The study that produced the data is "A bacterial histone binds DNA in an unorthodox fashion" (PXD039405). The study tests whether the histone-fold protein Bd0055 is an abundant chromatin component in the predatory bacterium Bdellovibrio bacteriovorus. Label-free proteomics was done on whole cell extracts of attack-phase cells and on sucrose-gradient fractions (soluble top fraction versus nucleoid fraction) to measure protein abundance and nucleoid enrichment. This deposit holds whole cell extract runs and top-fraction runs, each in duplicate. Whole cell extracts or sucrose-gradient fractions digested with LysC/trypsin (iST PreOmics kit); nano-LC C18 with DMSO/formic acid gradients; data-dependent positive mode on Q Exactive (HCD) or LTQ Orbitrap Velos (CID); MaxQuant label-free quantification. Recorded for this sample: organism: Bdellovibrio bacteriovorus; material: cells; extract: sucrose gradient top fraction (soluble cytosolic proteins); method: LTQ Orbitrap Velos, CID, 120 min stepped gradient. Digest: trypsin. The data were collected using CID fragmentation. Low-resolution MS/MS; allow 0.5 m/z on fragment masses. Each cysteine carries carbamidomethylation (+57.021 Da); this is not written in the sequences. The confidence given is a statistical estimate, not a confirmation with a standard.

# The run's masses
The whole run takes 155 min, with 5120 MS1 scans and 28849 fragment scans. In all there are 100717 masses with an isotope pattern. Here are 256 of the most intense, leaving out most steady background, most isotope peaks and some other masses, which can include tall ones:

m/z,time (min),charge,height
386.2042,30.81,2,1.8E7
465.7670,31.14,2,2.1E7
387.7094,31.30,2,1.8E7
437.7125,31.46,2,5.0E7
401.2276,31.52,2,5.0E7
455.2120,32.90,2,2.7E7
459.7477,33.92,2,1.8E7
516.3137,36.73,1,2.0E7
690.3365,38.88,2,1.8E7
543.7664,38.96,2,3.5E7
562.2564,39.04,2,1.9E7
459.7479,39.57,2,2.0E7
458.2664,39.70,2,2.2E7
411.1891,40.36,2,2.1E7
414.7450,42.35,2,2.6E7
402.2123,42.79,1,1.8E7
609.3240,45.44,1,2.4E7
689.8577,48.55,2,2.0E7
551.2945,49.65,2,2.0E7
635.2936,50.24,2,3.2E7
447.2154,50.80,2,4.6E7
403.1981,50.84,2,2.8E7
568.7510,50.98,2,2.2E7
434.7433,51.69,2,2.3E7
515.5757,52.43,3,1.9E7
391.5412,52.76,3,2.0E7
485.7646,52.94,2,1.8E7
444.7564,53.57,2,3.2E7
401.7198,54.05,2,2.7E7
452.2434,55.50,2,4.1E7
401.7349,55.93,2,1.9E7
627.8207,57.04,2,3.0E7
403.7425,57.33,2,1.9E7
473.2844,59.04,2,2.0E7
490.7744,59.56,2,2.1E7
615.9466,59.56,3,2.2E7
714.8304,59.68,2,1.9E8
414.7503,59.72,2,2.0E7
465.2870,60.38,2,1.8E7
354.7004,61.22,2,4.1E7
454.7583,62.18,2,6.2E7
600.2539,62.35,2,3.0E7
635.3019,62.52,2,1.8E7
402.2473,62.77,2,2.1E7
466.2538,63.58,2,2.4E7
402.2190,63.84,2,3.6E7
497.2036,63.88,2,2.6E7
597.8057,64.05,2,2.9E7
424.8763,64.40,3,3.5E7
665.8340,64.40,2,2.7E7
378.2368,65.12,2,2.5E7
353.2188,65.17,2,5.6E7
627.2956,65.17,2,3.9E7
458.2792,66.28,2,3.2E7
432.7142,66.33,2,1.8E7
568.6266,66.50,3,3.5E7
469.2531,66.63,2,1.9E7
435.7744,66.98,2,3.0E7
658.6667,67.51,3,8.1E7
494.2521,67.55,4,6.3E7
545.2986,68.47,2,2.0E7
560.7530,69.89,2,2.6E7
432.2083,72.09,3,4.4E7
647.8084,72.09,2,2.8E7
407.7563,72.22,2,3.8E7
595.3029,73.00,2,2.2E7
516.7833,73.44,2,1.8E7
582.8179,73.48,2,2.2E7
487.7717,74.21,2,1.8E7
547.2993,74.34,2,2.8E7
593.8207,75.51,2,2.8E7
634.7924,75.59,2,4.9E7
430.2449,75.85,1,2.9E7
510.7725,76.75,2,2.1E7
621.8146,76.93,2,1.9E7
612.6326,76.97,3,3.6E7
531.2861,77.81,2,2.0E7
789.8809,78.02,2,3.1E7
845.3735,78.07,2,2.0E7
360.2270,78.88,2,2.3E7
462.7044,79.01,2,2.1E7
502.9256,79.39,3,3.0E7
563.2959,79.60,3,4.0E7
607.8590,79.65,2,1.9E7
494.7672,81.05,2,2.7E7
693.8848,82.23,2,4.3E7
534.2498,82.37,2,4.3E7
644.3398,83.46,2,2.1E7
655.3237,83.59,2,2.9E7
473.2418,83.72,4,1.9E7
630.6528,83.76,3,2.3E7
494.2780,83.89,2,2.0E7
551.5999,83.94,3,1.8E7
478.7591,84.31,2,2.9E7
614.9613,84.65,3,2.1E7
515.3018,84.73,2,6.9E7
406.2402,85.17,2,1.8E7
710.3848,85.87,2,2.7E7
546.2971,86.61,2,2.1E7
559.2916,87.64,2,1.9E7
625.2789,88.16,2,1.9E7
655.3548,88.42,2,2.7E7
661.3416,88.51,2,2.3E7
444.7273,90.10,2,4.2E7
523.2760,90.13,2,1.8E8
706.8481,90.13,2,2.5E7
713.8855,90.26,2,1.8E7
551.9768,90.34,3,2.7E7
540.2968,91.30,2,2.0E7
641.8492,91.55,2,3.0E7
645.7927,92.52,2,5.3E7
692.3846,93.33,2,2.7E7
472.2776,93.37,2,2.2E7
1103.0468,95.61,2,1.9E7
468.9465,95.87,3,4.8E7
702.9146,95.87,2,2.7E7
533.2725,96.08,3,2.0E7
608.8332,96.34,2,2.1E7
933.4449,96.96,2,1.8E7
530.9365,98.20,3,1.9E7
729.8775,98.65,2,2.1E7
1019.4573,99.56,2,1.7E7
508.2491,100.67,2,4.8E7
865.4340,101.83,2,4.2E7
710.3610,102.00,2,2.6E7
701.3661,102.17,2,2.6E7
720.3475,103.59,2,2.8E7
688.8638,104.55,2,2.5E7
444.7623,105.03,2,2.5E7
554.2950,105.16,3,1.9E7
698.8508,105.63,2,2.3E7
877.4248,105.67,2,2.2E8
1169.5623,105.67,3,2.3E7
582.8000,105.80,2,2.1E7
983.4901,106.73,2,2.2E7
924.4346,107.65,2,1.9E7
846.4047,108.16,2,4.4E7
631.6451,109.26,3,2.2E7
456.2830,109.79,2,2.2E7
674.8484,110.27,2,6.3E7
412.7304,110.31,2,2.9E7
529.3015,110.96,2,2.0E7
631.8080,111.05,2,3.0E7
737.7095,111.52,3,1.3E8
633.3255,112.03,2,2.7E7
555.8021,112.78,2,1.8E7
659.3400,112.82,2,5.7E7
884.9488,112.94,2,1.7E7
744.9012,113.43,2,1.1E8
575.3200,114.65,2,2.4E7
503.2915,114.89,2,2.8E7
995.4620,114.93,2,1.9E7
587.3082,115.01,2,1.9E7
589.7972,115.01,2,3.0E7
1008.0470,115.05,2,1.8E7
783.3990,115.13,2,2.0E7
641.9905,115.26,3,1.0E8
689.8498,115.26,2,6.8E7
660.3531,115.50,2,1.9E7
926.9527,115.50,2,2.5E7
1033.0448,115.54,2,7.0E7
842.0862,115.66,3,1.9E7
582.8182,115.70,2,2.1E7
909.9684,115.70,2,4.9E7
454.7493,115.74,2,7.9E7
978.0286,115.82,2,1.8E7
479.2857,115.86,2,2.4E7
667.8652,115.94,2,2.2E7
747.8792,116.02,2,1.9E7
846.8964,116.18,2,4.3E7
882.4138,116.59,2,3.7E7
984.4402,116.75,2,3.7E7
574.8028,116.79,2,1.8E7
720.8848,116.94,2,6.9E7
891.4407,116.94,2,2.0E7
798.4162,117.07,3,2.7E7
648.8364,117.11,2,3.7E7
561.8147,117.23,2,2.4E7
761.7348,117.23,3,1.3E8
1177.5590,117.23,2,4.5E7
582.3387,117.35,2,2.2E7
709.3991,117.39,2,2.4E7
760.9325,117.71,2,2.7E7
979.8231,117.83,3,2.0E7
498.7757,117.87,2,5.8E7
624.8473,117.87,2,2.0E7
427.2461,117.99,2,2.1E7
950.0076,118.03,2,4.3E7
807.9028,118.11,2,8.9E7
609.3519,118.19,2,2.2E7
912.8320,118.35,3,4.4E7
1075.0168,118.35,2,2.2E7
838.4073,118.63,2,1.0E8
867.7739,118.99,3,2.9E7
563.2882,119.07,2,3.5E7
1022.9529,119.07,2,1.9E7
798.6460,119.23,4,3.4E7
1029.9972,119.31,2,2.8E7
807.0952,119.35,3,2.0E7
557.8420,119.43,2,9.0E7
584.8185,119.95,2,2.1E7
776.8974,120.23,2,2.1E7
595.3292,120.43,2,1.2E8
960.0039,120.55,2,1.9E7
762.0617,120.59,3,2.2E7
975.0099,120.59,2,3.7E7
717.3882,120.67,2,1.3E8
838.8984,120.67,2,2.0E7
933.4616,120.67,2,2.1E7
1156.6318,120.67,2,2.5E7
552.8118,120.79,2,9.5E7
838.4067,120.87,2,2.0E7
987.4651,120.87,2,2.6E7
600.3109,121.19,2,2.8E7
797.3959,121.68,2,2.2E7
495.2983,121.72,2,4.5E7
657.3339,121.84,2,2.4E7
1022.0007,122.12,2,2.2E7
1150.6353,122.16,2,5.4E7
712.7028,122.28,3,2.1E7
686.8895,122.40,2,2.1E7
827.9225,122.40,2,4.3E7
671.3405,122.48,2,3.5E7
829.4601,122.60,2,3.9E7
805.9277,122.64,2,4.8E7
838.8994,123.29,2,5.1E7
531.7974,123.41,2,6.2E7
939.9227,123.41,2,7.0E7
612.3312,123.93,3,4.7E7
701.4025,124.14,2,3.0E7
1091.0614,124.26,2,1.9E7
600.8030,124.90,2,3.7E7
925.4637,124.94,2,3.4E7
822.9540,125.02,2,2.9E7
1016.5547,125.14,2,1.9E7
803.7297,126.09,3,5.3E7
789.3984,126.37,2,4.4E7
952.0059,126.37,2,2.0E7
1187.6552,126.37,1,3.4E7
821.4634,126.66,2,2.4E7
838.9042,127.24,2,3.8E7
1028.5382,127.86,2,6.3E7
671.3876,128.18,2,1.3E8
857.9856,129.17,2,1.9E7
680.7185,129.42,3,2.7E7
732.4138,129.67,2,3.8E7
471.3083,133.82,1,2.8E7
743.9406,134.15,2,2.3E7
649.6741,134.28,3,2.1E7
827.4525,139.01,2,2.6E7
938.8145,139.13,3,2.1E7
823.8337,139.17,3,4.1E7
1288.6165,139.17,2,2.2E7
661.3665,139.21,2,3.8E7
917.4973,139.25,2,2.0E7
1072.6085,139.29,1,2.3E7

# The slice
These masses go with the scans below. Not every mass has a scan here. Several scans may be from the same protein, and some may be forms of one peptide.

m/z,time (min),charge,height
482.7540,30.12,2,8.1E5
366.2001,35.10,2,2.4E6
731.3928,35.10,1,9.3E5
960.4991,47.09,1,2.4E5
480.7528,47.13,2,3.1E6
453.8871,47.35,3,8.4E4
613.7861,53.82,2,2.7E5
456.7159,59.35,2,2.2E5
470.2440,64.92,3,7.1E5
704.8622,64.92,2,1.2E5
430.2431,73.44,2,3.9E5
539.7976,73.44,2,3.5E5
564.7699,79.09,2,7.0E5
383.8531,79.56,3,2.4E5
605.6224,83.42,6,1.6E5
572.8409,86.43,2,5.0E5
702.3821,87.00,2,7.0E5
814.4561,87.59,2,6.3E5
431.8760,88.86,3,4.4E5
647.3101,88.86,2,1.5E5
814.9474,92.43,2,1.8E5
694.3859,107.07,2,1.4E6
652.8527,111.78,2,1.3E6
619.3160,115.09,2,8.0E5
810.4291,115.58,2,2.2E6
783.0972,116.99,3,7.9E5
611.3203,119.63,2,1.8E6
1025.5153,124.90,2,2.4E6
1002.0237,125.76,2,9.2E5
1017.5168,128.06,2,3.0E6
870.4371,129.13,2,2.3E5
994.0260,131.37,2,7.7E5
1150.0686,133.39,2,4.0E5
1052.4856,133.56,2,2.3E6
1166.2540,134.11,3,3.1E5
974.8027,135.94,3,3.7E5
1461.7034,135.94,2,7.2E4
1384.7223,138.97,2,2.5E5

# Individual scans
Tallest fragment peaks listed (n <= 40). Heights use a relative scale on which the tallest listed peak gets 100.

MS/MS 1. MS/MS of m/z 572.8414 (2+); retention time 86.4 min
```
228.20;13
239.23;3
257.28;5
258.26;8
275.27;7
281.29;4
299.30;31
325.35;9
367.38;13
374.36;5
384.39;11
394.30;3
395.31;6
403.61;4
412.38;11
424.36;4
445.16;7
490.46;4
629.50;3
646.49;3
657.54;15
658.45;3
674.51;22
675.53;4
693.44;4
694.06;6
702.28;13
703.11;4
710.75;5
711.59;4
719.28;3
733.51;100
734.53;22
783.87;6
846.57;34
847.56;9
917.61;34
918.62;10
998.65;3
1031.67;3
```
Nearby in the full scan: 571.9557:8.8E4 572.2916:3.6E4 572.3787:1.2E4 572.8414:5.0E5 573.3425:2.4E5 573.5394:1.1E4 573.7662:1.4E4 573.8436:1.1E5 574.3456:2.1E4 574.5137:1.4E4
Peaks accounted for:
228.20 b2
257.28 y2-H2O
258.26 y2-NH3
275.27 y2
281.29 b3-H2O
299.30 b3
367.38 y6(2+)
374.36 y3
384.39 a4
394.30 b4-H2O
395.31 b4-NH3
412.38 b4
646.49 a6
657.54 b6-NH3
658.45 b6-NH3 isotope
674.51 b6
675.53 b6 isotope
733.51 y6
734.53 y6 isotope
846.57 y7
847.56 y7 isotope
917.61 y8
918.62 y8 isotope
998.65 b9
1031.67 y9
Likeliest peptide: INALYVPVQK (confidence 0.99)
Source protein: Uncharacterized protein (Bd3757, Q6MH08)

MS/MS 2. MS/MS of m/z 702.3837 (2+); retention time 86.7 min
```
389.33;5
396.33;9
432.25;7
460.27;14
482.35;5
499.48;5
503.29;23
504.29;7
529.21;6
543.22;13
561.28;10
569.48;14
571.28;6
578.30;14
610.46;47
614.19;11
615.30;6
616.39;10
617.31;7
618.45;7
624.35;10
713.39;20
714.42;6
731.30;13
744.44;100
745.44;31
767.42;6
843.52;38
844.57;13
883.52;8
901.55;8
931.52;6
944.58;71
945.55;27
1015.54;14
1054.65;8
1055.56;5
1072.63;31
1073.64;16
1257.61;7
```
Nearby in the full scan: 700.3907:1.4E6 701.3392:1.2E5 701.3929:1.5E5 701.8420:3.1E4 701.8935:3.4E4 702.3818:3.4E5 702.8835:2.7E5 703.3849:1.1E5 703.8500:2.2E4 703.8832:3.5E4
Peaks accounted for:
432.25 a5
460.27 b5
499.48 y10-H2O(2+)
503.29 y4
504.29 y4 isotope
543.22 b6-H2O
561.28 b6
610.46 y12(2+)
616.39 y5
713.39 b8-H2O
714.42 b8-H2O isotope
731.30 b8
744.44 y7
745.44 y7 isotope
843.52 y8
844.57 y8 isotope
883.52 b10-H2O
901.55 b10
944.58 y9
945.55 y9 isotope
1015.54 b11 or y10
1054.65 y11-H2O
1072.63 y11
1073.64 y11 isotope
1257.61 b13
Likeliest peptide: LAM[+15.9949]GATVAGLNEIK (confidence 0.99)
Source protein: Methylisocitrate lyase (Bd2502, Q6MKA5)

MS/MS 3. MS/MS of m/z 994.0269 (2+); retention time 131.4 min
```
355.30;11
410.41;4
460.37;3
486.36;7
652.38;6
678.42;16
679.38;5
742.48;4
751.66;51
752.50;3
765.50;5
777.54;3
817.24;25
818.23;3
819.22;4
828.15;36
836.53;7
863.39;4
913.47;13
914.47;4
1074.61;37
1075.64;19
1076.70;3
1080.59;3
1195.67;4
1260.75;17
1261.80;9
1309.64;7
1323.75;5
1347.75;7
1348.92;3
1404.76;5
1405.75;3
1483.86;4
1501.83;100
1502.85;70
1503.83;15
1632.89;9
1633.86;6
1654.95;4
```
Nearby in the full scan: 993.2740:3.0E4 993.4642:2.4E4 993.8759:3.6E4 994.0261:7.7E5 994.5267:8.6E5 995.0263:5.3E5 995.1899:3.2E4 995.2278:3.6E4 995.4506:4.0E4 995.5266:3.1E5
Peaks accounted for:
355.30 b3
460.37 y4
486.36 b4
678.42 y6
679.38 y6 isotope
742.48 y14-H2O(2+)
751.66 y14(2+)
777.54 y7
817.24 y15(2+)
913.47 b8
914.47 b8 isotope
1074.61 y10
1075.64 y10 isotope
1080.59 b10-NH3
1260.75 y11
1261.80 y11 isotope
1309.64 b12
1347.75 y12
1348.92 y12 isotope
1404.76 y13
1405.75 y13 isotope
1483.86 y14-H2O
1501.83 y14
1502.85 y14 isotope
1632.89 y15
1633.86 y15 isotope
Likeliest peptide: LLQMPGSWSPLVSMAIEK (confidence 0.99)
Source protein: Methylisocitrate lyase (Bd2502, Q6MKA5)

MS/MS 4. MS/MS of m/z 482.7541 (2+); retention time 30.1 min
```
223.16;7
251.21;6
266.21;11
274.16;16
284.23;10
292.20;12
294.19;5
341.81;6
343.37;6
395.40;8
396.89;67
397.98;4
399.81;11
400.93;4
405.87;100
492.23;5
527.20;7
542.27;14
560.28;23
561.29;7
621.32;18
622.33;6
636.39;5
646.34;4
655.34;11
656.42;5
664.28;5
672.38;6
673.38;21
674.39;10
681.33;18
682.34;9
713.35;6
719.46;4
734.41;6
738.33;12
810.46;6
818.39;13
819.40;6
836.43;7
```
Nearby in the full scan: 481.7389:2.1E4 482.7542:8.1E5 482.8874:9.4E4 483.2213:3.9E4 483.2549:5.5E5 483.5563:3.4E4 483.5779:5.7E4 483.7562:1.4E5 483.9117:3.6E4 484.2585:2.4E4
Peaks accounted for:
266.21 y2-H2O
274.16 b3-H2O
284.23 y2
292.20 b3
396.89 y6-H2O(2+)
405.87 y6(2+)
542.27 y4-H2O
560.28 y4
561.29 y4 isotope
655.34 y5-H2O
673.38 y5
674.39 y5 isotope
681.33 b6
682.34 b6 isotope
810.46 y6
818.39 b7
819.40 b7 isotope
Likeliest peptide: GPHIFEHK (confidence 0.99)
Source protein: phosphatidylserine decarboxylase (psd, Q6MLZ2)

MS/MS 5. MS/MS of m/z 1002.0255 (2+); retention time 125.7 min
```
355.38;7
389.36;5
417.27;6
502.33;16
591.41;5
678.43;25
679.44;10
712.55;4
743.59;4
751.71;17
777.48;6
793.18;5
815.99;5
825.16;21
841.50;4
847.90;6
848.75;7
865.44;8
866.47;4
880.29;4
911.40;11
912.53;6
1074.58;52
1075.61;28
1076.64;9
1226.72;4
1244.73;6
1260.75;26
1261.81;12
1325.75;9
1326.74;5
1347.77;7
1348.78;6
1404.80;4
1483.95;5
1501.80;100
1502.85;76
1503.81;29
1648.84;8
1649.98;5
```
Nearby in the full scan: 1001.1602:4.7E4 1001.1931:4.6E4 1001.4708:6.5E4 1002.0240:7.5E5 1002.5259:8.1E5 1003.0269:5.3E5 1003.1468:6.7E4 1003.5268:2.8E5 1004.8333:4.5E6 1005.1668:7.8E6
Compared with scan 3, this peptide measures about 16.00 Da heavier. Recurring here: scan 3's y6, y7, y10, y11, y12, y13, y14 and y14(2+). Shifted by that mass, divided by the ion's charge: that scan's b4 to 502.33, b12 to 1325.75, y15 to 1648.84, y15(2+) to 825.16.
Peaks accounted for:
355.38 b3
389.36 y3
502.33 b4
591.41 y5
678.43 y6
679.44 y6 isotope
743.59 b7
751.71 y14(2+)
777.48 y7
815.99 y15-H2O(2+)
825.16 y15(2+)
911.40 b8-H2O
1074.58 y10
1075.61 y10 isotope
1226.72 b11
1260.75 y11
1261.81 y11 isotope
1325.75 b12
1326.74 b12 isotope
1347.77 y12
1348.78 y12 isotope
1404.80 y13
1483.95 y14-H2O
1501.80 y14
1502.85 y14 isotope
1648.84 y15
1649.98 y15 isotope
Likeliest peptide: LLQM[+15.9949]PGSWSPLVSMAIEK (confidence 0.99)
Source protein: Methylisocitrate lyase (Bd2502, Q6MKA5)

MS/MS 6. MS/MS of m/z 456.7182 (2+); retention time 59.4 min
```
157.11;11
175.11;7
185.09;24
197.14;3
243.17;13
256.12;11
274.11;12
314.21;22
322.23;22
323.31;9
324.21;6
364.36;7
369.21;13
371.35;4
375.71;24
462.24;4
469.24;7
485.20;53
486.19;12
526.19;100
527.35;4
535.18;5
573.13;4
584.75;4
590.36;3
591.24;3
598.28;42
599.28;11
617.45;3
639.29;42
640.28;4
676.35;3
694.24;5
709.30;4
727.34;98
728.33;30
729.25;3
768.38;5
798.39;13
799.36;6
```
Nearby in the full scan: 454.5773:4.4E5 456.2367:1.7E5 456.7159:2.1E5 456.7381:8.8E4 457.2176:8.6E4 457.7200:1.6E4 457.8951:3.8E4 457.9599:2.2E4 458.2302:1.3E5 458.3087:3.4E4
Peaks accounted for:
157.11 y1-H2O
175.11 y1
256.12 b3-H2O
274.11 b3
322.23 y2
369.21 b4-H2O
375.71 y6-H2O(2+)
469.24 y3
526.19 y4
527.35 y4 isotope
591.24 b6
639.29 y5
640.28 y5 isotope
768.38 y6
Likeliest peptide: GSELGM[+15.9949]FR (confidence 0.99)
Source protein: phosphatidylserine decarboxylase (psd, Q6MLZ2)

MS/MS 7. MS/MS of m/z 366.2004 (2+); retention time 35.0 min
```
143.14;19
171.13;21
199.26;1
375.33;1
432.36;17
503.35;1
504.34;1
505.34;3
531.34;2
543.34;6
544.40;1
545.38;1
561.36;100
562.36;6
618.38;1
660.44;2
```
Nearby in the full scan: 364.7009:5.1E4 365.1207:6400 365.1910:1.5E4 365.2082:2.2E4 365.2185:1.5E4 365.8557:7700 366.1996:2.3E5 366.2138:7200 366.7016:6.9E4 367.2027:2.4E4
Peaks accounted for:
143.14 a2
171.13 b2
375.33 y3
432.36 y4
543.34 y5-H2O
561.36 y5
562.36 y5 isotope
Likeliest peptide: AVEGLDK (confidence 0.99)
Source protein: Methylisocitrate lyase (Bd2502, Q6MKA5)

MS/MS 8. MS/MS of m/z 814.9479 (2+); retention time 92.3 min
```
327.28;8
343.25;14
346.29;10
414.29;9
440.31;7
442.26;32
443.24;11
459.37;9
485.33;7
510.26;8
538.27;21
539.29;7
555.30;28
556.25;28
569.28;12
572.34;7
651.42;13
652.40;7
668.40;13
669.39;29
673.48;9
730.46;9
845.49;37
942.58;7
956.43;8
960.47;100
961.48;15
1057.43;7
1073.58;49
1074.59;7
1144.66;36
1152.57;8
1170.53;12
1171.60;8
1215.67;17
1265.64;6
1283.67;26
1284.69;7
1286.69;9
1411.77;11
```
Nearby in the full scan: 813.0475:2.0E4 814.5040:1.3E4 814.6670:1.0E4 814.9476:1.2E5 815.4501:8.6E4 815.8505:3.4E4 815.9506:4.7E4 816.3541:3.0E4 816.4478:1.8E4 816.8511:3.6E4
Peaks accounted for:
343.25 b3
346.29 y3
414.29 b4
442.26 y4-NH3
443.24 y4-NH3 isotope
459.37 y4
485.33 b5
538.27 b6-H2O
555.30 y5-NH3
572.34 y5
651.42 b7-H2O
669.39 b7
673.48 y6
730.46 y7
845.49 y8
942.58 y9-H2O
956.43 b10
960.47 y9
961.48 y9 isotope
1057.43 b11
1073.58 y10
1074.59 y10 isotope
1144.66 y11
1152.57 b12-H2O
1170.53 b12
1171.60 b12 isotope
1215.67 y12
1265.64 b13-H2O
1283.67 b13
1284.69 b13 isotope
1286.69 y13
1411.77 b14
Likeliest peptide: ITQAAAIDN[+0.9840]GTLIQAK (confidence 0.98)
Source protein: phosphatidylserine decarboxylase (psd, Q6MLZ2)

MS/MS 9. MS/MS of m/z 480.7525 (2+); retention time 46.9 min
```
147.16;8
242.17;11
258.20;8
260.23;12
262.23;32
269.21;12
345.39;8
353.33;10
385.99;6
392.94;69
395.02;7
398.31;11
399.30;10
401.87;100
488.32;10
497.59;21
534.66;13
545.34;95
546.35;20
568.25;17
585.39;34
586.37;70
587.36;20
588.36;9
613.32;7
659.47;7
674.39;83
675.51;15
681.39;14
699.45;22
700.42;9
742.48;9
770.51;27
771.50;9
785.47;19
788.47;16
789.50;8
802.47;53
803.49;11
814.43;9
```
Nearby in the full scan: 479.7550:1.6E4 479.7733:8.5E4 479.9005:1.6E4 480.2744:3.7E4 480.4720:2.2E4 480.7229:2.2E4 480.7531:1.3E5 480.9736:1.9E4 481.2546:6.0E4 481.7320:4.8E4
Peaks accounted for:
147.16 y1
262.23 y2
269.21 b3-H2O
392.94 y7-H2O(2+)
398.31 b4-H2O
401.87 y7(2+)
488.32 y4
545.34 y5
546.35 y5 isotope
568.25 b6-H2O
586.37 b6
587.36 b6 isotope
674.39 y6
675.51 y6 isotope
681.39 b7-H2O
699.45 b7
700.42 b7 isotope
785.47 y7-NH3
802.47 y7
803.49 y7 isotope
814.43 b8
Likeliest peptide: GTQEGLLDK (confidence 0.99)
Source protein: Methylisocitrate lyase (Bd2502, Q6MKA5)

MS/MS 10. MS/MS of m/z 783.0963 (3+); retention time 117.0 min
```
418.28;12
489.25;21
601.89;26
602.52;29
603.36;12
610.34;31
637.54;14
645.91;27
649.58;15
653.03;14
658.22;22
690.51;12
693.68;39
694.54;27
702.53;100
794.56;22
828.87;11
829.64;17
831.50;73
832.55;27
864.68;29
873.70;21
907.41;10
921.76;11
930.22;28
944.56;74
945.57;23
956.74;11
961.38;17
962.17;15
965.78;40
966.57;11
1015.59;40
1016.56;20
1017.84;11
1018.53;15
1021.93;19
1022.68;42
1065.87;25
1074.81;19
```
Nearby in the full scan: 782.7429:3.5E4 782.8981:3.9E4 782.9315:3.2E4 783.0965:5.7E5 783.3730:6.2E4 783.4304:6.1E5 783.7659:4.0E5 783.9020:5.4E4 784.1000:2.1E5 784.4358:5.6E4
Peaks accounted for:
418.28 y4
489.25 y5
610.34 b11(2+)
702.53 b13(2+)
794.56 b15(2+)
828.87 b16-H2O(2+)
831.50 y9
832.55 y9 isotope
873.70 b17(2+)
930.22 b18(2+)
944.56 y10
945.57 y10 isotope
961.38 y19(2+)
965.78 b19(2+)
1015.59 y11
1016.56 y11 isotope
1018.53 y20(2+)
1021.93 b20(2+)
1074.81 y21(2+)
Likeliest peptide: AQLIGQHNQDNLALASALALSAK (confidence 0.99)
Source protein: MurD protein (murD, Q6MRM3)

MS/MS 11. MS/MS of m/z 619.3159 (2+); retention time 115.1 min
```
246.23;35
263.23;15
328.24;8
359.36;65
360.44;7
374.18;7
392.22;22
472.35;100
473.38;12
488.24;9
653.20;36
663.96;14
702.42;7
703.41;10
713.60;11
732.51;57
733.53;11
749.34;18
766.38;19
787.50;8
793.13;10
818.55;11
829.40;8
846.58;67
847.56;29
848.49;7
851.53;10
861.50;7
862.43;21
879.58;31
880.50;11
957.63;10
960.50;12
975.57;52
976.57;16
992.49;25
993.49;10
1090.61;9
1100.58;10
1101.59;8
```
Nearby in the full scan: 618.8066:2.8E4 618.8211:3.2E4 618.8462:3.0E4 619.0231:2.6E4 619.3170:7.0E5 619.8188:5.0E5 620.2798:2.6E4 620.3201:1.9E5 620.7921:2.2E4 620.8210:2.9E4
Peaks accounted for:
246.23 y2
263.23 b2
359.36 y3
360.44 y3 isotope
374.18 b3-H2O
392.22 b3
472.35 y4
473.38 y4 isotope
488.24 b4-H2O
653.20 b5
732.51 y6
733.53 y6 isotope
749.34 b6-NH3
766.38 b6
829.40 y7-NH3
846.58 y7
847.56 y7 isotope
861.50 b7-H2O
862.43 b7-NH3
879.58 b7
880.50 b7 isotope
957.63 y8-H2O
975.57 y8
976.57 y8 isotope
992.49 b8
993.49 b8 isotope
1090.61 y9
Likeliest peptide: M[+15.9949]DENFLLIAR (confidence 0.99)
Source protein: Methylisocitrate lyase (Bd2502, Q6MKA5)

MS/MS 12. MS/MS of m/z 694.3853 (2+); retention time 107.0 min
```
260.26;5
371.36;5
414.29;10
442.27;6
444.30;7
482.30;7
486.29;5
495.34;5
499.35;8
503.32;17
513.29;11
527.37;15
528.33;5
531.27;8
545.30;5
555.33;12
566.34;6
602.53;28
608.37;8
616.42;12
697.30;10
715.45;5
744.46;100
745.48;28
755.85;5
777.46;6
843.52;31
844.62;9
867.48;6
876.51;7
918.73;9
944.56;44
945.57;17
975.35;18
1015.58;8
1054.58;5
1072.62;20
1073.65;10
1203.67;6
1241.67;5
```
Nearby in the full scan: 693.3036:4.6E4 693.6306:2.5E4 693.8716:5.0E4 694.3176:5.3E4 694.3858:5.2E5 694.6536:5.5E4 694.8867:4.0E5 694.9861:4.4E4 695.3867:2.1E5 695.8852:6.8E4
Relative to scan 2, this peptide measures about 16.00 Da lighter. Recurring here: scan 2's y4, y5, y7, y8, y9 and y11. Shifted by that mass, divided by the ion's charge: that scan's b5 to 444.30, b6 to 545.30, b8 to 715.45, b13 to 1241.67, y12(2+) to 602.53.
Peaks accounted for:
260.26 y2
371.36 y3-H2O
444.30 b5
486.29 y4-NH3
499.35 y10-H2O(2+)
503.32 y4
527.37 b6-H2O
528.33 b6-H2O isotope
545.30 b6
602.53 y12(2+)
616.42 y5
697.30 b8-H2O
715.45 b8
744.46 y7
745.48 y7 isotope
843.52 y8
844.62 y8 isotope
867.48 b10-H2O
944.56 y9
945.57 y9 isotope
1015.58 y10
1054.58 y11-H2O
1072.62 y11
1073.65 y11 isotope
1203.67 y12
1241.67 b13
Likeliest peptide: LAMGATVAGLNEIK (confidence 0.99)
Source protein: Methylisocitrate lyase (Bd2502, Q6MKA5)

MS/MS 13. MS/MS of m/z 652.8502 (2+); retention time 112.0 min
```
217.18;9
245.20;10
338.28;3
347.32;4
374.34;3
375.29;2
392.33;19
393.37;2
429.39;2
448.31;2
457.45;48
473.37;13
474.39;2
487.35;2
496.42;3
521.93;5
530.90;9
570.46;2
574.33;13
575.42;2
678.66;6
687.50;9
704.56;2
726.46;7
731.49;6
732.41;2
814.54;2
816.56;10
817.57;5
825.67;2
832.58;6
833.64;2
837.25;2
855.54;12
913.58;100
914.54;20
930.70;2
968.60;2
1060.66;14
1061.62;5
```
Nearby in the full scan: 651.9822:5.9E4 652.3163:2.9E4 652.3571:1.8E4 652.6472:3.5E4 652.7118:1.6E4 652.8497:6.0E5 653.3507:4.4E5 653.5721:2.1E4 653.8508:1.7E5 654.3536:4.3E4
Peaks accounted for:
217.18 a2
245.20 b2
374.34 b3-H2O
392.33 b3
393.37 b3 isotope
448.31 y8-H2O(2+)
457.45 y8(2+)
473.37 y4
474.39 y4 isotope
521.93 y9-H2O(2+)
530.90 y9(2+)
574.33 y5
575.42 y5 isotope
687.50 y6
731.49 b6
732.41 b6 isotope
814.54 b7-H2O
816.56 y7
817.57 y7 isotope
832.58 b7
833.64 b7 isotope
913.58 y8
914.54 y8 isotope
1060.66 y9
1061.62 y9 isotope
Likeliest peptide: MLFPEITPTQK (confidence 0.99)
Source protein: Methylisocitrate lyase (Bd2502, Q6MKA5)

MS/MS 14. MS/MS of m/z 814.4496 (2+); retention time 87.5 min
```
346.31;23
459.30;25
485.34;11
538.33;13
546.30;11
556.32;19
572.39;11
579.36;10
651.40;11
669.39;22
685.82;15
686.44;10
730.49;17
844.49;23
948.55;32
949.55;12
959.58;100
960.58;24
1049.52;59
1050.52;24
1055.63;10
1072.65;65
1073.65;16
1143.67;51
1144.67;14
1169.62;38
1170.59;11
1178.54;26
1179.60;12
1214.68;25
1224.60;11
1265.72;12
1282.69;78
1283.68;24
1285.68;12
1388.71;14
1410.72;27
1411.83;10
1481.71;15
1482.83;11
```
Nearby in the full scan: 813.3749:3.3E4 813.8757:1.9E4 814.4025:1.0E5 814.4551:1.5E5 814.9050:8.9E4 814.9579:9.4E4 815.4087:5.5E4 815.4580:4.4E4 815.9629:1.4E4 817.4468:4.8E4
Against scan 8, this peptide measures about 1.00 Da lighter. Recurring here: scan 8's b5, b7, y3, y4, y5 and y7.
Peaks accounted for:
346.31 y3
459.30 y4
485.34 b5
538.33 b6-H2O
556.32 b6
572.39 y5
651.40 b7-H2O
669.39 b7
730.49 y7
844.49 y8
959.58 y9
960.58 y9 isotope
1055.63 y10-NH3
1072.65 y10
1073.65 y10 isotope
1143.67 y11
1144.67 y11 isotope
1169.62 b12
1170.59 b12 isotope
1214.68 y12
1265.72 b13-NH3
1282.69 b13
1283.68 b13 isotope
1285.68 y13
1410.72 b14
1411.83 b14 isotope
1481.71 b15
1482.83 b15 isotope
Likeliest peptide: ITQAAAIDNGTLIQAK (confidence 0.90)
Source protein: phosphatidylserine decarboxylase (psd, Q6MLZ2)

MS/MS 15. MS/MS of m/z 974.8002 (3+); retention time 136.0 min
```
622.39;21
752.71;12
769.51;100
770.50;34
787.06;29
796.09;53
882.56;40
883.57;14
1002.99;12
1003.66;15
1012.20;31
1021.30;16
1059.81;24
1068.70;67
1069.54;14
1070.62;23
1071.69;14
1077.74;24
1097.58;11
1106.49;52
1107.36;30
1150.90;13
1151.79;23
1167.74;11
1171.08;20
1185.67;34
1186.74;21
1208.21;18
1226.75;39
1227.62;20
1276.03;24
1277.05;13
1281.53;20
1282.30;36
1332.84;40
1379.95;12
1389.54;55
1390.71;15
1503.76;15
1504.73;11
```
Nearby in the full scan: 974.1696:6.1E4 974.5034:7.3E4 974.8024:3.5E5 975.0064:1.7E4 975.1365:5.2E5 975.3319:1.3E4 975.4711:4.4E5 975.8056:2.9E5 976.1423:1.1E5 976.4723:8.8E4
Peaks accounted for:
622.39 y5
752.71 b12(2+)
769.51 y6
770.50 y6 isotope
787.06 b13-H2O(2+)
796.09 b13(2+)
882.56 y7
883.57 y7 isotope
1012.20 b17-H2O(2+)
1021.30 b17(2+)
1068.70 b18-H2O(2+)
1070.62 y9
1071.69 y9 isotope
1077.74 b18(2+)
1097.58 b9
1150.90 b19(2+)
1167.74 y10-H2O
1185.67 y10
1186.74 y10 isotope
1208.21 b20(2+)
1226.75 b10
1227.62 b10 isotope
1281.53 b21(2+)
1332.84 y11
1389.54 b11
1390.71 b11 isotope
1503.76 b12
1504.73 b12 isotope
Likeliest peptide: DLYALSRYDEYNSFDTSIFNFTLK (confidence 0.99)
Source protein: Methylisocitrate lyase (Bd2502, Q6MKA5)

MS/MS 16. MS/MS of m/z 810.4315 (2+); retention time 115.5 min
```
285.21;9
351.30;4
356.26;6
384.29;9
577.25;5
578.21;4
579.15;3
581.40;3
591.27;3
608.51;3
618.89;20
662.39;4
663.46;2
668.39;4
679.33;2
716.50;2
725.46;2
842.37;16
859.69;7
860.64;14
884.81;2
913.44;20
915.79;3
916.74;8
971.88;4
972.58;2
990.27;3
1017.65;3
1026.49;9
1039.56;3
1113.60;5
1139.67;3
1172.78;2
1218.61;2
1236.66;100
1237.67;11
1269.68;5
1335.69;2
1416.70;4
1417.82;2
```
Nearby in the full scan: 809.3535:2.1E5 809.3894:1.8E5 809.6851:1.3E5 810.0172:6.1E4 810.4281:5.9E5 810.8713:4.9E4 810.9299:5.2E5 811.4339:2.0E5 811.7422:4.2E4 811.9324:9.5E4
Peaks accounted for:
285.21 b3
351.30 y3
356.26 a4
384.29 b4
577.25 b6-NH3
581.40 y5
618.89 y11(2+)
668.39 y12(2+)
716.50 y13-H2O(2+)
725.46 y13(2+)
842.37 y7
913.44 y8
1026.49 y9
1039.56 b10
1139.67 y10
1218.61 y11-H2O
1236.66 y11
1237.67 y11 isotope
1269.68 b12
1335.69 y12
1416.70 b13
1417.82 b13 isotope
Likeliest peptide: AVNVPLLANM[+15.9949]TEFGK (confidence 0.99)
Source protein: Methylisocitrate lyase (Bd2502, Q6MKA5)

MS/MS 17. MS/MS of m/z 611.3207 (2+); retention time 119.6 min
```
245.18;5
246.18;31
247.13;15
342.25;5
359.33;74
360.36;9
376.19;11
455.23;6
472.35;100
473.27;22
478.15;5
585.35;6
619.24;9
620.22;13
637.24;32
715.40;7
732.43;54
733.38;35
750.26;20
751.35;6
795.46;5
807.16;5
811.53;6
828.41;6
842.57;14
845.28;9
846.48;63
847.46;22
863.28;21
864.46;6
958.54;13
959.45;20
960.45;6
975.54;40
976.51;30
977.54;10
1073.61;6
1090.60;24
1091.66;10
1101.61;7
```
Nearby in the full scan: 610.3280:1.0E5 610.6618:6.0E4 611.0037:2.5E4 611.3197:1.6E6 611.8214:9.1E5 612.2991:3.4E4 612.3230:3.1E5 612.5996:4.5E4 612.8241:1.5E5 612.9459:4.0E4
Against scan 11, the neutral mass is about 15.99 Da lighter. Shared peaks include scan 11's y2, y3, y4, y6, y7, y8 and y9. Moved by the same mass: that scan's b2 to 247.13, b3 to 376.19, b5 to 637.24, b6 to 750.26, b7 to 863.28.
Peaks accounted for:
246.18 y2
247.13 b2
342.25 y3-NH3
359.33 y3
360.36 y3 isotope
376.19 b3
455.23 y4-NH3
472.35 y4
473.27 y4 isotope
585.35 y5
619.24 b5-H2O
620.22 b5-NH3
637.24 b5
715.40 y6-NH3
732.43 y6
750.26 b6
751.35 b6 isotope
846.48 y7
847.46 y7 isotope
863.28 b7
864.46 b7 isotope
958.54 y8-NH3 or b8-H2O
959.45 b8-NH3
960.45 b8-NH3 isotope
975.54 y8
976.51 b8
977.54 b8 isotope
1073.61 y9-NH3
1090.60 y9
1091.66 y9 isotope
Likeliest peptide: MDENFLLIAR (confidence 0.99)
Source protein: Methylisocitrate lyase (Bd2502, Q6MKA5)

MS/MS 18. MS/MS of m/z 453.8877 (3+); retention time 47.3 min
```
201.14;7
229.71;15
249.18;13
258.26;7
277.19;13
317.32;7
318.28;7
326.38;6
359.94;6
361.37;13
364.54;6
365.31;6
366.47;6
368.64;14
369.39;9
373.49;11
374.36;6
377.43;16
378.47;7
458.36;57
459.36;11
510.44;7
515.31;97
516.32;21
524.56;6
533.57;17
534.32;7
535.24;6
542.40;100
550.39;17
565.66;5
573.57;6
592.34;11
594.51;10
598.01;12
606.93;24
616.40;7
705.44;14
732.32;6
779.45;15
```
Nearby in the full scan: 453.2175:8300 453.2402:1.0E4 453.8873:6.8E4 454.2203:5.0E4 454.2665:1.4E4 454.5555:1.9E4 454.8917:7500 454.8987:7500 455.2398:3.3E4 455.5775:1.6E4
Peaks accounted for:
229.71 y4(2+)
249.18 a2
258.26 y5(2+)
277.19 b2
361.37 y3
458.36 y4
459.36 y4 isotope
515.31 y5
516.32 y5 isotope
533.57 y10-H2O(2+)
542.40 y10(2+)
598.01 y11-H2O(2+)
606.93 y11(2+)
732.32 b6
Likeliest peptide: FEGHM[+15.9949]NLGPSVR (confidence 0.99)
Source protein: phosphatidylserine decarboxylase (psd, Q6MLZ2)

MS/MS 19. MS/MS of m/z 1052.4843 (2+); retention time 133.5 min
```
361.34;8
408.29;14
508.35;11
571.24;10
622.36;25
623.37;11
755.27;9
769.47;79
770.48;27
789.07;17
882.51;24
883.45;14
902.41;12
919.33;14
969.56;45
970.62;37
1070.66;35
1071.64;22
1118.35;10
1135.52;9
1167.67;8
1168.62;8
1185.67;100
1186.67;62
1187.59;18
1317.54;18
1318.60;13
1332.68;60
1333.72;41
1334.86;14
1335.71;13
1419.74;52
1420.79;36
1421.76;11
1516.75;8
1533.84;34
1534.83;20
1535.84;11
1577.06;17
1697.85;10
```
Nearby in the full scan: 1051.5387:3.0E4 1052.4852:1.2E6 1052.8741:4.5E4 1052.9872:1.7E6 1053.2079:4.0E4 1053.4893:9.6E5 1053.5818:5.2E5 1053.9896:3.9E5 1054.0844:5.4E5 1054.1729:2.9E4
Compared with scan 15, this peptide measures about 818.42 Da lighter. The peaks in common include that scan's y5, y6, y7, y9, y10 and y11. Moved by the same mass: scan 15's b10 to 408.29 (b3 here), b11 to 571.24 (b4 here).
Peaks accounted for:
361.34 y3
408.29 b3
508.35 y4
571.24 b4
622.36 y5
623.37 y5 isotope
755.27 b6-NH3
769.47 y6
770.48 y6 isotope
882.51 y7
883.45 y7 isotope
902.41 b7-NH3
919.33 b7
969.56 y8
1070.66 y9
1071.64 y9 isotope
1118.35 b9-NH3
1135.52 b9
1167.67 y10-H2O
1168.62 y10-NH3
1185.67 y10
1186.67 y10 isotope
1317.54 b11-H2O
1318.60 b11-H2O isotope
1332.68 y11
1333.72 y11 isotope
1419.74 y12
1420.79 y12 isotope
1516.75 y13-NH3
1533.84 y13
1534.83 y13 isotope
Likeliest peptide: YDEYNSFDTSIFNFTLK (confidence 0.99)
Source protein: Methylisocitrate lyase (Bd2502, Q6MKA5)

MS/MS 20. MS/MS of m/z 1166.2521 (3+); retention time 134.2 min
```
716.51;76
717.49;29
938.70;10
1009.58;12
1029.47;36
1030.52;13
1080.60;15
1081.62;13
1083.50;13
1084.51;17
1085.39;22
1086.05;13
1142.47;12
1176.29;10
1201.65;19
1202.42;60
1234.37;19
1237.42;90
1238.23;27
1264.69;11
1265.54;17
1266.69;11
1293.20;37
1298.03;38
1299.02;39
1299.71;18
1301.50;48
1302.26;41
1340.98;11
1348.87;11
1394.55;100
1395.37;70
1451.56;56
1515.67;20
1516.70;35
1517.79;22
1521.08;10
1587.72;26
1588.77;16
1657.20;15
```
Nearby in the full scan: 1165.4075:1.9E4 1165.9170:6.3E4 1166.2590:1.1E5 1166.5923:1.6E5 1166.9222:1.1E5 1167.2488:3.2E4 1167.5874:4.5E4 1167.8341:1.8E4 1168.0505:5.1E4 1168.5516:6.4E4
Peaks accounted for: no assignments
Likeliest peptide: none found

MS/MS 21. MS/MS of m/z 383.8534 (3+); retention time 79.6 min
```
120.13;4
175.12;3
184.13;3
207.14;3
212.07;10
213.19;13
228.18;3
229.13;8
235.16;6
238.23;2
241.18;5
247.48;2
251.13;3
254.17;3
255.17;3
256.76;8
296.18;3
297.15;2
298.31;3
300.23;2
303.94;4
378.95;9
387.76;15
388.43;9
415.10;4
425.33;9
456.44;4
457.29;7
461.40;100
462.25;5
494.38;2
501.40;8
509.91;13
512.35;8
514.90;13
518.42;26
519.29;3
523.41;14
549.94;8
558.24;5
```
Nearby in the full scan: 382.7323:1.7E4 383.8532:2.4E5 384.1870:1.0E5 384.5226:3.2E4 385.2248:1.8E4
Peaks accounted for:
120.13 imm(F)
175.12 y1
212.07 b2-NH3
213.19 y3(2+)
229.13 b2
256.76 y4(2+)
378.95 y6-H2O(2+)
387.76 y6(2+)
425.33 y3
461.40 y7(2+)
512.35 y4
518.42 y8(2+)
Likeliest peptide: NNFDFSHLR (confidence 0.99)
Source protein: Uncharacterized protein (Bd3757, Q6MH08)

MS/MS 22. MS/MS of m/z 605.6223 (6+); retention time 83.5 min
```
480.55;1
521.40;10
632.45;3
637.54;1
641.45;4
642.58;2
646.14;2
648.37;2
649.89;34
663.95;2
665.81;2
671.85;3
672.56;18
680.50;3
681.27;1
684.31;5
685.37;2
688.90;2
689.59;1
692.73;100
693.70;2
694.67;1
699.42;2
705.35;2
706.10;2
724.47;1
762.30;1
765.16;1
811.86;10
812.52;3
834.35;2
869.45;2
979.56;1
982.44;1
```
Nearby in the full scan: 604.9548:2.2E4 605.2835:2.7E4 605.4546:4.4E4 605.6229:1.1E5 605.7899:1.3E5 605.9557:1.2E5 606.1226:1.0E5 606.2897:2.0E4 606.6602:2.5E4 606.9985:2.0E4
Peaks accounted for: no assignments
Likeliest peptide: unknown

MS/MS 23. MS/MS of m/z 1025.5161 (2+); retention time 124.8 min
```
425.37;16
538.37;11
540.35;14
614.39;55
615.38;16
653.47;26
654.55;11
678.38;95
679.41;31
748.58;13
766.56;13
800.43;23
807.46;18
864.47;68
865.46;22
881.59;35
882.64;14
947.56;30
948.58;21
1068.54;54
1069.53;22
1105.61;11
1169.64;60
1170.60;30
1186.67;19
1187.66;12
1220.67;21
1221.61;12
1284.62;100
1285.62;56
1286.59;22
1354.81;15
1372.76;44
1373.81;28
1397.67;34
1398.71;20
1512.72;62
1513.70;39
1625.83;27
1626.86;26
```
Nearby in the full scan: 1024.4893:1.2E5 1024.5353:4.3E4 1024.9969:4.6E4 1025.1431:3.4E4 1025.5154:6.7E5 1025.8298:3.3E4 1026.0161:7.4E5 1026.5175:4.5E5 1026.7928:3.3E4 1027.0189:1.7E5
Peaks accounted for:
425.37 b4
538.37 b5
653.47 b6
654.55 b6 isotope
678.38 y6
679.41 y6 isotope
748.58 b7-H2O
766.56 b7
807.46 y7
864.47 y8
865.46 y8 isotope
881.59 b8
882.64 b8 isotope
1068.54 y10
1069.53 y10 isotope
1169.64 y11
1170.60 y11 isotope
1186.67 b11
1187.66 b11 isotope
1284.62 y12
1285.62 y12 isotope
1354.81 b13-H2O
1372.76 b13
1373.81 b13 isotope
1397.67 y13
1398.71 y13 isotope
1512.72 y14
1513.70 y14 isotope
1625.83 y15
1626.86 y15 isotope
Likeliest peptide: LPTIIDIDTGFGEPM[+15.9949]SATR (confidence 0.99)
Source protein: Methylisocitrate lyase (Bd2502, Q6MKA5)

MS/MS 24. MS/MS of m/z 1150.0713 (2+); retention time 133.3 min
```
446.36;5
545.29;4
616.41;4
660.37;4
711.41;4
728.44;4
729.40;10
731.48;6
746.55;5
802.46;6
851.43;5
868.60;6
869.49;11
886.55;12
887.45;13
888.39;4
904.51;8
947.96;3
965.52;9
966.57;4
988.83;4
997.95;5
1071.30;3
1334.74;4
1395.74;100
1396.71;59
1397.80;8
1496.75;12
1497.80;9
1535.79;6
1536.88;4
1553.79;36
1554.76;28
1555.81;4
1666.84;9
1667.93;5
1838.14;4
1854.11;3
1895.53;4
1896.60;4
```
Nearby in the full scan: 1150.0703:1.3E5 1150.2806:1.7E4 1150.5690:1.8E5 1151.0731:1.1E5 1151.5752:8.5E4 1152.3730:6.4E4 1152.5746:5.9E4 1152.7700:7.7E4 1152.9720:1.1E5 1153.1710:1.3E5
Peaks accounted for:
446.36 y4
545.29 y5
616.41 b7-NH3
660.37 y6
728.44 b8-H2O
729.40 b8-NH3
731.48 y7
746.55 b8
802.46 y8
886.55 b10-H2O
887.45 b10-NH3
888.39 b10-NH3 isotope
904.51 b10
947.96 y19(2+)
965.52 y9
966.57 y9 isotope
1071.30 y21(2+)
1334.74 b14
1395.74 y13
1396.71 y13 isotope
1496.75 y14
1497.80 b15
1535.79 y15-H2O
1536.88 y15-H2O isotope
1553.79 y15
1554.76 y15 isotope
1666.84 y16
1667.93 y16 isotope
1854.11 b19
Likeliest peptide: TGFVGGNLGTPFADYAADVIEGK (confidence 0.90) or TGFVGGNLGTPFADYAADVLEGK (confidence 0.10)
Leucine and isoleucine cannot be told apart here.
Source protein: MurD protein (murD, Q6MRM3)

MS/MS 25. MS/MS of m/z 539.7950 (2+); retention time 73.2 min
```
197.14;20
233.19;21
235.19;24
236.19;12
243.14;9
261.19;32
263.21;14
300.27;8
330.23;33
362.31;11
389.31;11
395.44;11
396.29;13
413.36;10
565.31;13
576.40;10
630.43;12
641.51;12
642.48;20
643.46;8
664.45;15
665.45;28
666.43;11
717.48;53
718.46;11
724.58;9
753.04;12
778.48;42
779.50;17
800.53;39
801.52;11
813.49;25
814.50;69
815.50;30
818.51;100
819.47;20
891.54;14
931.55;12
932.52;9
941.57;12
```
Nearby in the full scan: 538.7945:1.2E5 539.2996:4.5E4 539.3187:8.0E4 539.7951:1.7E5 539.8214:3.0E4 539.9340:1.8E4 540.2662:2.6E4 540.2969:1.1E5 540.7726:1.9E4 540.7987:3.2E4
Peaks accounted for:
233.19 a2
243.14 b2-H2O
261.19 b2
362.31 b3
389.31 y3
630.43 y5
717.48 y6
718.46 y6 isotope
818.51 y7
819.47 y7 isotope
931.55 y8
Likeliest peptide: M[+15.9949]LTSLQLEK (confidence 0.99)
Source protein: MurD protein (murD, Q6MRM3)

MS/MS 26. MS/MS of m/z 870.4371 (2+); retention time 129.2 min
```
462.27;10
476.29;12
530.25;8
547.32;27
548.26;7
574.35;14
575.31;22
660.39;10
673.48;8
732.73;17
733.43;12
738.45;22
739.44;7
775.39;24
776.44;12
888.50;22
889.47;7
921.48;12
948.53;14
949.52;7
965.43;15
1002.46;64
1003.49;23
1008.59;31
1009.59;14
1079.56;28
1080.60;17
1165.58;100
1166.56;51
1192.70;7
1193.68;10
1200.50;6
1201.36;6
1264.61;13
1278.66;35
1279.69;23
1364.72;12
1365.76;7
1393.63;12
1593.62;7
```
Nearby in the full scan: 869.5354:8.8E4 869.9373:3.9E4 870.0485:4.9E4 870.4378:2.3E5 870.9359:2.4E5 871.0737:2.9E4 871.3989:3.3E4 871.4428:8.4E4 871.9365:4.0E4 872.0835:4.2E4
Peaks accounted for:
462.27 b4
476.29 y4
530.25 y5-NH3
547.32 y5
548.26 y5 isotope
574.35 y10-H2O(2+)
575.31 b5
660.39 y6
732.73 y12(2+)
738.45 b6
739.44 b6 isotope
775.39 y7
776.44 y7 isotope
888.50 y8
889.47 y8 isotope
948.53 b8-NH3
949.52 b8-NH3 isotope
965.43 b8
1002.46 y9
1003.49 y9 isotope
1165.58 y10
1166.56 y10 isotope
1193.68 b10
1264.61 b11
1278.66 y11
1279.69 y11 isotope
1393.63 b12
1593.62 b14
Likeliest peptide: GFAWLYNIDLAEAEK (confidence 0.99)
Source protein: phosphatidylserine decarboxylase (psd, Q6MLZ2)

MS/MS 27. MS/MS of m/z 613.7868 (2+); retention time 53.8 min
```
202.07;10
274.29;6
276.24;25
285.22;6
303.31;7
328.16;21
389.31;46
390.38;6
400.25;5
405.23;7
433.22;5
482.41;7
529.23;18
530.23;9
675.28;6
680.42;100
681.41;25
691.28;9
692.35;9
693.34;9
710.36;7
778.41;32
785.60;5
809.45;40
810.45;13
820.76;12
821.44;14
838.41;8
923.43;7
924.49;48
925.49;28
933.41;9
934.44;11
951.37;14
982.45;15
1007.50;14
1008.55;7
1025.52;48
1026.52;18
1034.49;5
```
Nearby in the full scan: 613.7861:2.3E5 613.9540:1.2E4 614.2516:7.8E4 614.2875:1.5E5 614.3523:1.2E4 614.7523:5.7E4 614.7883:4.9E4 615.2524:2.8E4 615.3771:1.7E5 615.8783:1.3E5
Peaks accounted for:
202.07 b2
276.24 y2
285.22 b3-H2O
303.31 b3
389.31 y3
390.38 y3 isotope
400.25 b4-H2O
405.23 y6(2+)
529.23 b5-H2O
680.42 y5
681.41 y5 isotope
692.35 b6-H2O
710.36 b6
809.45 y6
810.45 y6 isotope
838.41 b7
923.43 a8
924.49 y7
925.49 y7 isotope
933.41 b8-H2O
934.44 b8-NH3
951.37 b8
1007.50 y8-H2O
1025.52 y8
1026.52 y8 isotope
1034.49 b9-H2O
Likeliest peptide: SNTDEYQITR (confidence 0.99)
Source protein: Uncharacterized protein (Bd3757, Q6MH08)

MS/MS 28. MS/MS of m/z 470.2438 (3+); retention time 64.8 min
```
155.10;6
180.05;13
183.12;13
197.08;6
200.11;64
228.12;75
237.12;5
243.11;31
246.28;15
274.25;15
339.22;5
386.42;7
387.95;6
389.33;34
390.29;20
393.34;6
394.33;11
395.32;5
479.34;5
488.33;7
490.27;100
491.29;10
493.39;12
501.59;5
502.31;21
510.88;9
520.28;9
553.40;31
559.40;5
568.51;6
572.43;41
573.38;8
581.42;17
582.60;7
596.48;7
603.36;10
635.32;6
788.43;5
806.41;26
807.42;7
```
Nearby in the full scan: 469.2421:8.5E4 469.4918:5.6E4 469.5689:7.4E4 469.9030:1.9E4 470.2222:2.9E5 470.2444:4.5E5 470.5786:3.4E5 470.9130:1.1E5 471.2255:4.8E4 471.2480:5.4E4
Peaks accounted for:
237.12 b2
274.25 y2
387.95 y7(2+)
389.33 y3
393.34 a4
490.27 y4
491.29 y4 isotope
510.88 b10(2+)
520.28 b5
559.40 b11-H2O(2+)
568.51 b11(2+)
603.36 y5
635.32 b6
788.43 b8-H2O
806.41 b8
807.42 b8 isotope
Likeliest peptide: VHSPVDGNITDVR (confidence 0.99)
Source protein: phosphatidylserine decarboxylase (psd, Q6MLZ2)

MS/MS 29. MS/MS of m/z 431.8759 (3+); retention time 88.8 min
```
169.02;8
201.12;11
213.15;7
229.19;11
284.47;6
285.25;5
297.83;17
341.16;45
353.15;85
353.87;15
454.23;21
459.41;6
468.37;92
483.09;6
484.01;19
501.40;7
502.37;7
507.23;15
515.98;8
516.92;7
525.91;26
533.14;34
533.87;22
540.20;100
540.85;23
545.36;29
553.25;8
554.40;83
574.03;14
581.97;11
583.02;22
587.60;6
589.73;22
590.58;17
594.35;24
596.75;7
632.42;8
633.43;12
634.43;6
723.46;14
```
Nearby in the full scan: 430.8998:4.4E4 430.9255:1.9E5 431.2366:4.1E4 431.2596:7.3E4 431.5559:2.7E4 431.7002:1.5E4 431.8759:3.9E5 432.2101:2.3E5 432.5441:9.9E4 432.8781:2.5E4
Peaks accounted for:
169.02 b2-H2O
297.83 y4(2+)
341.16 b4-H2O
454.23 b5-H2O
459.41 y7-H2O(2+)
468.37 y7(2+)
525.91 y8(2+)
545.36 y9-H2O(2+)
553.25 b6-H2O
554.40 y9(2+)
583.02 y10(2+)
594.35 y4
723.46 y5
Likeliest peptide: EGGDLVEYFHK (confidence 0.99)
Source protein: MurD protein (murD, Q6MRM3)

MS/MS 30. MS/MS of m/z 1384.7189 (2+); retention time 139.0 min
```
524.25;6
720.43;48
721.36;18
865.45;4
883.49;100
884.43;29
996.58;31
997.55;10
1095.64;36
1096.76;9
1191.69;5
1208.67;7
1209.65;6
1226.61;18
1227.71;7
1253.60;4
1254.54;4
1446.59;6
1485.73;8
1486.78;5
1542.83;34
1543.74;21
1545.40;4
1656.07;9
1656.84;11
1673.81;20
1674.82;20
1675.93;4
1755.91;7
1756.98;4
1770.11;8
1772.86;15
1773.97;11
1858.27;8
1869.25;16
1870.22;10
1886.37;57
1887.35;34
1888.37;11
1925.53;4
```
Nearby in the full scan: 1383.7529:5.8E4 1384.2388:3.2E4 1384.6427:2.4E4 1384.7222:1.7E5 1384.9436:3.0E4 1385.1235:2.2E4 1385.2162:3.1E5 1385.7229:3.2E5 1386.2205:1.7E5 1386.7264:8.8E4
Peaks accounted for:
524.25 y4
720.43 y6
721.36 y6 isotope
865.45 y7-H2O
883.49 y7
996.58 y8
997.55 y8 isotope
1095.64 y9
1096.76 y9 isotope
1191.69 y10-NH3
1226.61 b10
1227.71 b10 isotope
1446.59 b12
1485.73 y12
1486.78 y12 isotope
1542.83 y13
1656.07 y14
1656.84 b14-NH3
1673.81 b14
1674.82 b14 isotope
1755.91 b15-NH3
1756.98 b15-NH3 isotope
1770.11 y15
1772.86 b15
1773.97 b15 isotope
Likeliest peptide: LYTYEELSNLGYNIVIYPVTTFR (confidence 0.99)
Source protein: Methylisocitrate lyase (Bd2502, Q6MKA5)

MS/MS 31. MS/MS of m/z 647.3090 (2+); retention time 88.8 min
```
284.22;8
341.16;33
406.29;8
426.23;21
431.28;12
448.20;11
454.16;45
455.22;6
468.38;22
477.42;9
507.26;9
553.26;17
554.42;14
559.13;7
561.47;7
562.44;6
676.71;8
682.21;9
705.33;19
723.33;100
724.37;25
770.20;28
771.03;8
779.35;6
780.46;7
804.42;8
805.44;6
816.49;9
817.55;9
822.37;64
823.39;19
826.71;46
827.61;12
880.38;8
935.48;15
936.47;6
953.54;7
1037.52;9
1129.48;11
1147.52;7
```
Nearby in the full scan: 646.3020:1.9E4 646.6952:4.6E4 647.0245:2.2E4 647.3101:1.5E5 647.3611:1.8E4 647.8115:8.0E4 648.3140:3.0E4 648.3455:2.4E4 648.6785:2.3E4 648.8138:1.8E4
Peaks accounted for:
284.22 y2
341.16 b4-H2O
431.28 y3
454.16 b5-H2O
455.22 b5-H2O isotope
468.38 y7(2+)
553.26 b6-H2O
682.21 b7-H2O
705.33 y5-H2O
723.33 y5
724.37 y5 isotope
804.42 y6-H2O
822.37 y6
823.39 y6 isotope
935.48 y7
936.47 y7 isotope
1129.48 b10-H2O
Likeliest peptide: EGGDLVEYFHK (confidence 0.99)
Source protein: MurD protein (murD, Q6MRM3)

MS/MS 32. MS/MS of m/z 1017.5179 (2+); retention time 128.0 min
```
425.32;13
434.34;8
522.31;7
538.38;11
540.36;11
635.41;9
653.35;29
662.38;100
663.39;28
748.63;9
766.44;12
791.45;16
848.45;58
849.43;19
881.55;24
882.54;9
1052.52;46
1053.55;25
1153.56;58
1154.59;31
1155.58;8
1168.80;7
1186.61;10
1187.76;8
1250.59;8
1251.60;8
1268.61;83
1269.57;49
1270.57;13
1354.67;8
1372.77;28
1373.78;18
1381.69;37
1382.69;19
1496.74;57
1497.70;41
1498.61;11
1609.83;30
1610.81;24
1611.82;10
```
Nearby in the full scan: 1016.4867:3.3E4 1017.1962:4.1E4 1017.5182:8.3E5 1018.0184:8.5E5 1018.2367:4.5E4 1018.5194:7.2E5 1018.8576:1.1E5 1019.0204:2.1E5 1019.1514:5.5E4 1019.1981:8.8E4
Relative to scan 23, this peptide measures about 16.00 Da lighter. Recurring here: that scan's b4, b5, b6, b7, b8, b11 and b13. Moved by the same mass: that scan's y6 to 662.38, y7 to 791.45, y8 to 848.45, y10 to 1052.52, y11 to 1153.56.
Peaks accounted for:
425.32 b4
434.34 y4
538.38 b5
635.41 b6-H2O
653.35 b6
662.38 y6
663.39 y6 isotope
766.44 b7
791.45 y7
848.45 y8
849.43 y8 isotope
881.55 b8
882.54 b8 isotope
1052.52 y10
1053.55 y10 isotope
1153.56 y11
1154.59 y11 isotope
1168.80 b11-H2O
1186.61 b11
1187.76 b11 isotope
1250.59 y12-H2O
1268.61 y12
1269.57 y12 isotope
1354.67 b13-H2O
1372.77 b13
1373.78 b13 isotope
1381.69 y13
1382.69 y13 isotope
1496.74 y14
1497.70 y14 isotope
1609.83 y15
1610.81 y15 isotope
Likeliest peptide: LPTIIDIDTGFGEPMSATR (confidence 0.99)
Source protein: Methylisocitrate lyase (Bd2502, Q6MKA5)

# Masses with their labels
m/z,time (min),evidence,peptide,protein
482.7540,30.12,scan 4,GPHIFEHK,psd
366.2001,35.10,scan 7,AVEGLDK,Methylisocitrate lyase (Q6MKA5)
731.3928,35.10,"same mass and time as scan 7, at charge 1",AVEGLDK,Methylisocitrate lyase (Q6MKA5)
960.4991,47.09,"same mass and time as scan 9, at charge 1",GTQEGLLDK,Methylisocitrate lyase (Q6MKA5)
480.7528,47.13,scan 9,GTQEGLLDK,Methylisocitrate lyase (Q6MKA5)
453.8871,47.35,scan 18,FEGHM[+15.9949]NLGPSVR,psd
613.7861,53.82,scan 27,SNTDEYQITR,Uncharacterized protein (Q6MH08)
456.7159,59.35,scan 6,GSELGM[+15.9949]FR,psd
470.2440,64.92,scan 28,VHSPVDGNITDVR,psd
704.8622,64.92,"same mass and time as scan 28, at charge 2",VHSPVDGNITDVR,psd
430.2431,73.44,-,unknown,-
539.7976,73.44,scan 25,M[+15.9949]LTSLQLEK,murD
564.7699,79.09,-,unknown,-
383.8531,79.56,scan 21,NNFDFSHLR,Uncharacterized protein (Q6MH08)
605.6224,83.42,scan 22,unknown,-
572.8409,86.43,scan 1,INALYVPVQK,Uncharacterized protein (Q6MH08)
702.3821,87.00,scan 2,LAM[+15.9949]GATVAGLNEIK,Methylisocitrate lyase (Q6MKA5)
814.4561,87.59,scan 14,ITQAAAIDNGTLIQAK,psd
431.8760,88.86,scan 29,EGGDLVEYFHK,murD
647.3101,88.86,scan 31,EGGDLVEYFHK,murD
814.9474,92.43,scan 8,ITQAAAIDN[+0.9840]GTLIQAK,psd
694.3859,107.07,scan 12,LAMGATVAGLNEIK,Methylisocitrate lyase (Q6MKA5)
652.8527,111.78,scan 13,MLFPEITPTQK,Methylisocitrate lyase (Q6MKA5)
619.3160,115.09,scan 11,M[+15.9949]DENFLLIAR,Methylisocitrate lyase (Q6MKA5)
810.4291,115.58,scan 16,AVNVPLLANM[+15.9949]TEFGK,Methylisocitrate lyase (Q6MKA5)
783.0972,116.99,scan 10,AQLIGQHNQDNLALASALALSAK,murD
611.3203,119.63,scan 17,MDENFLLIAR,Methylisocitrate lyase (Q6MKA5)
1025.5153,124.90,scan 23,LPTIIDIDTGFGEPM[+15.9949]SATR,Methylisocitrate lyase (Q6MKA5)
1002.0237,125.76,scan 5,LLQM[+15.9949]PGSWSPLVSMAIEK,Methylisocitrate lyase (Q6MKA5)
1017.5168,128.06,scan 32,LPTIIDIDTGFGEPMSATR,Methylisocitrate lyase (Q6MKA5)
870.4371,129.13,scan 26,GFAWLYNIDLAEAEK,psd
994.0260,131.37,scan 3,LLQMPGSWSPLVSMAIEK,Methylisocitrate lyase (Q6MKA5)
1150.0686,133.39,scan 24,TGFVGGNLGTPFADYAADVIEGK,murD
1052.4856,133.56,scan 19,YDEYNSFDTSIFNFTLK,Methylisocitrate lyase (Q6MKA5)
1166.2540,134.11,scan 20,unknown,-
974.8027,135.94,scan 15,DLYALSRYDEYNSFDTSIFNFTLK,Methylisocitrate lyase (Q6MKA5)
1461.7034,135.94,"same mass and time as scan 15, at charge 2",DLYALSRYDEYNSFDTSIFNFTLK,Methylisocitrate lyase (Q6MKA5)
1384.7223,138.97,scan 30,LYTYEELSNLGYNIVIYPVTTFR,Methylisocitrate lyase (Q6MKA5)

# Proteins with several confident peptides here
- Scans 1, 21 and 27: 3 peptides of Uncharacterized protein (Bd3757, Q6MH08). These scans cover residues 40-49, 56-64 and 148-157 of its 226 residues.
- Scans 2, 3, 5, 7, 9, 11, 12, 13, 15, 16, 17, 19, 23, 30 and 32: 11 peptides of Methylisocitrate lyase (Bd2502, Q6MKA5). These scans cover residues 1-11, 24-41, 84-102, 153-162, 167-173, 206-220, 223-259, 262-270 and 276-299 of its 299 residues.
- Scans 4, 6, 8, 14, 18, 26 and 28: 6 peptides of phosphatidylserine decarboxylase (psd, Q6MLZ2). These scans cover residues 48-62, 98-113, 150-162, 227-234, 245-252 and 269-280 of its 289 residues.
- Scans 10, 24, 25, 29 and 31: 4 peptides of MurD protein (murD, Q6MRM3). These scans cover residues 113-135, 201-211 and 227-258 of its 418 residues.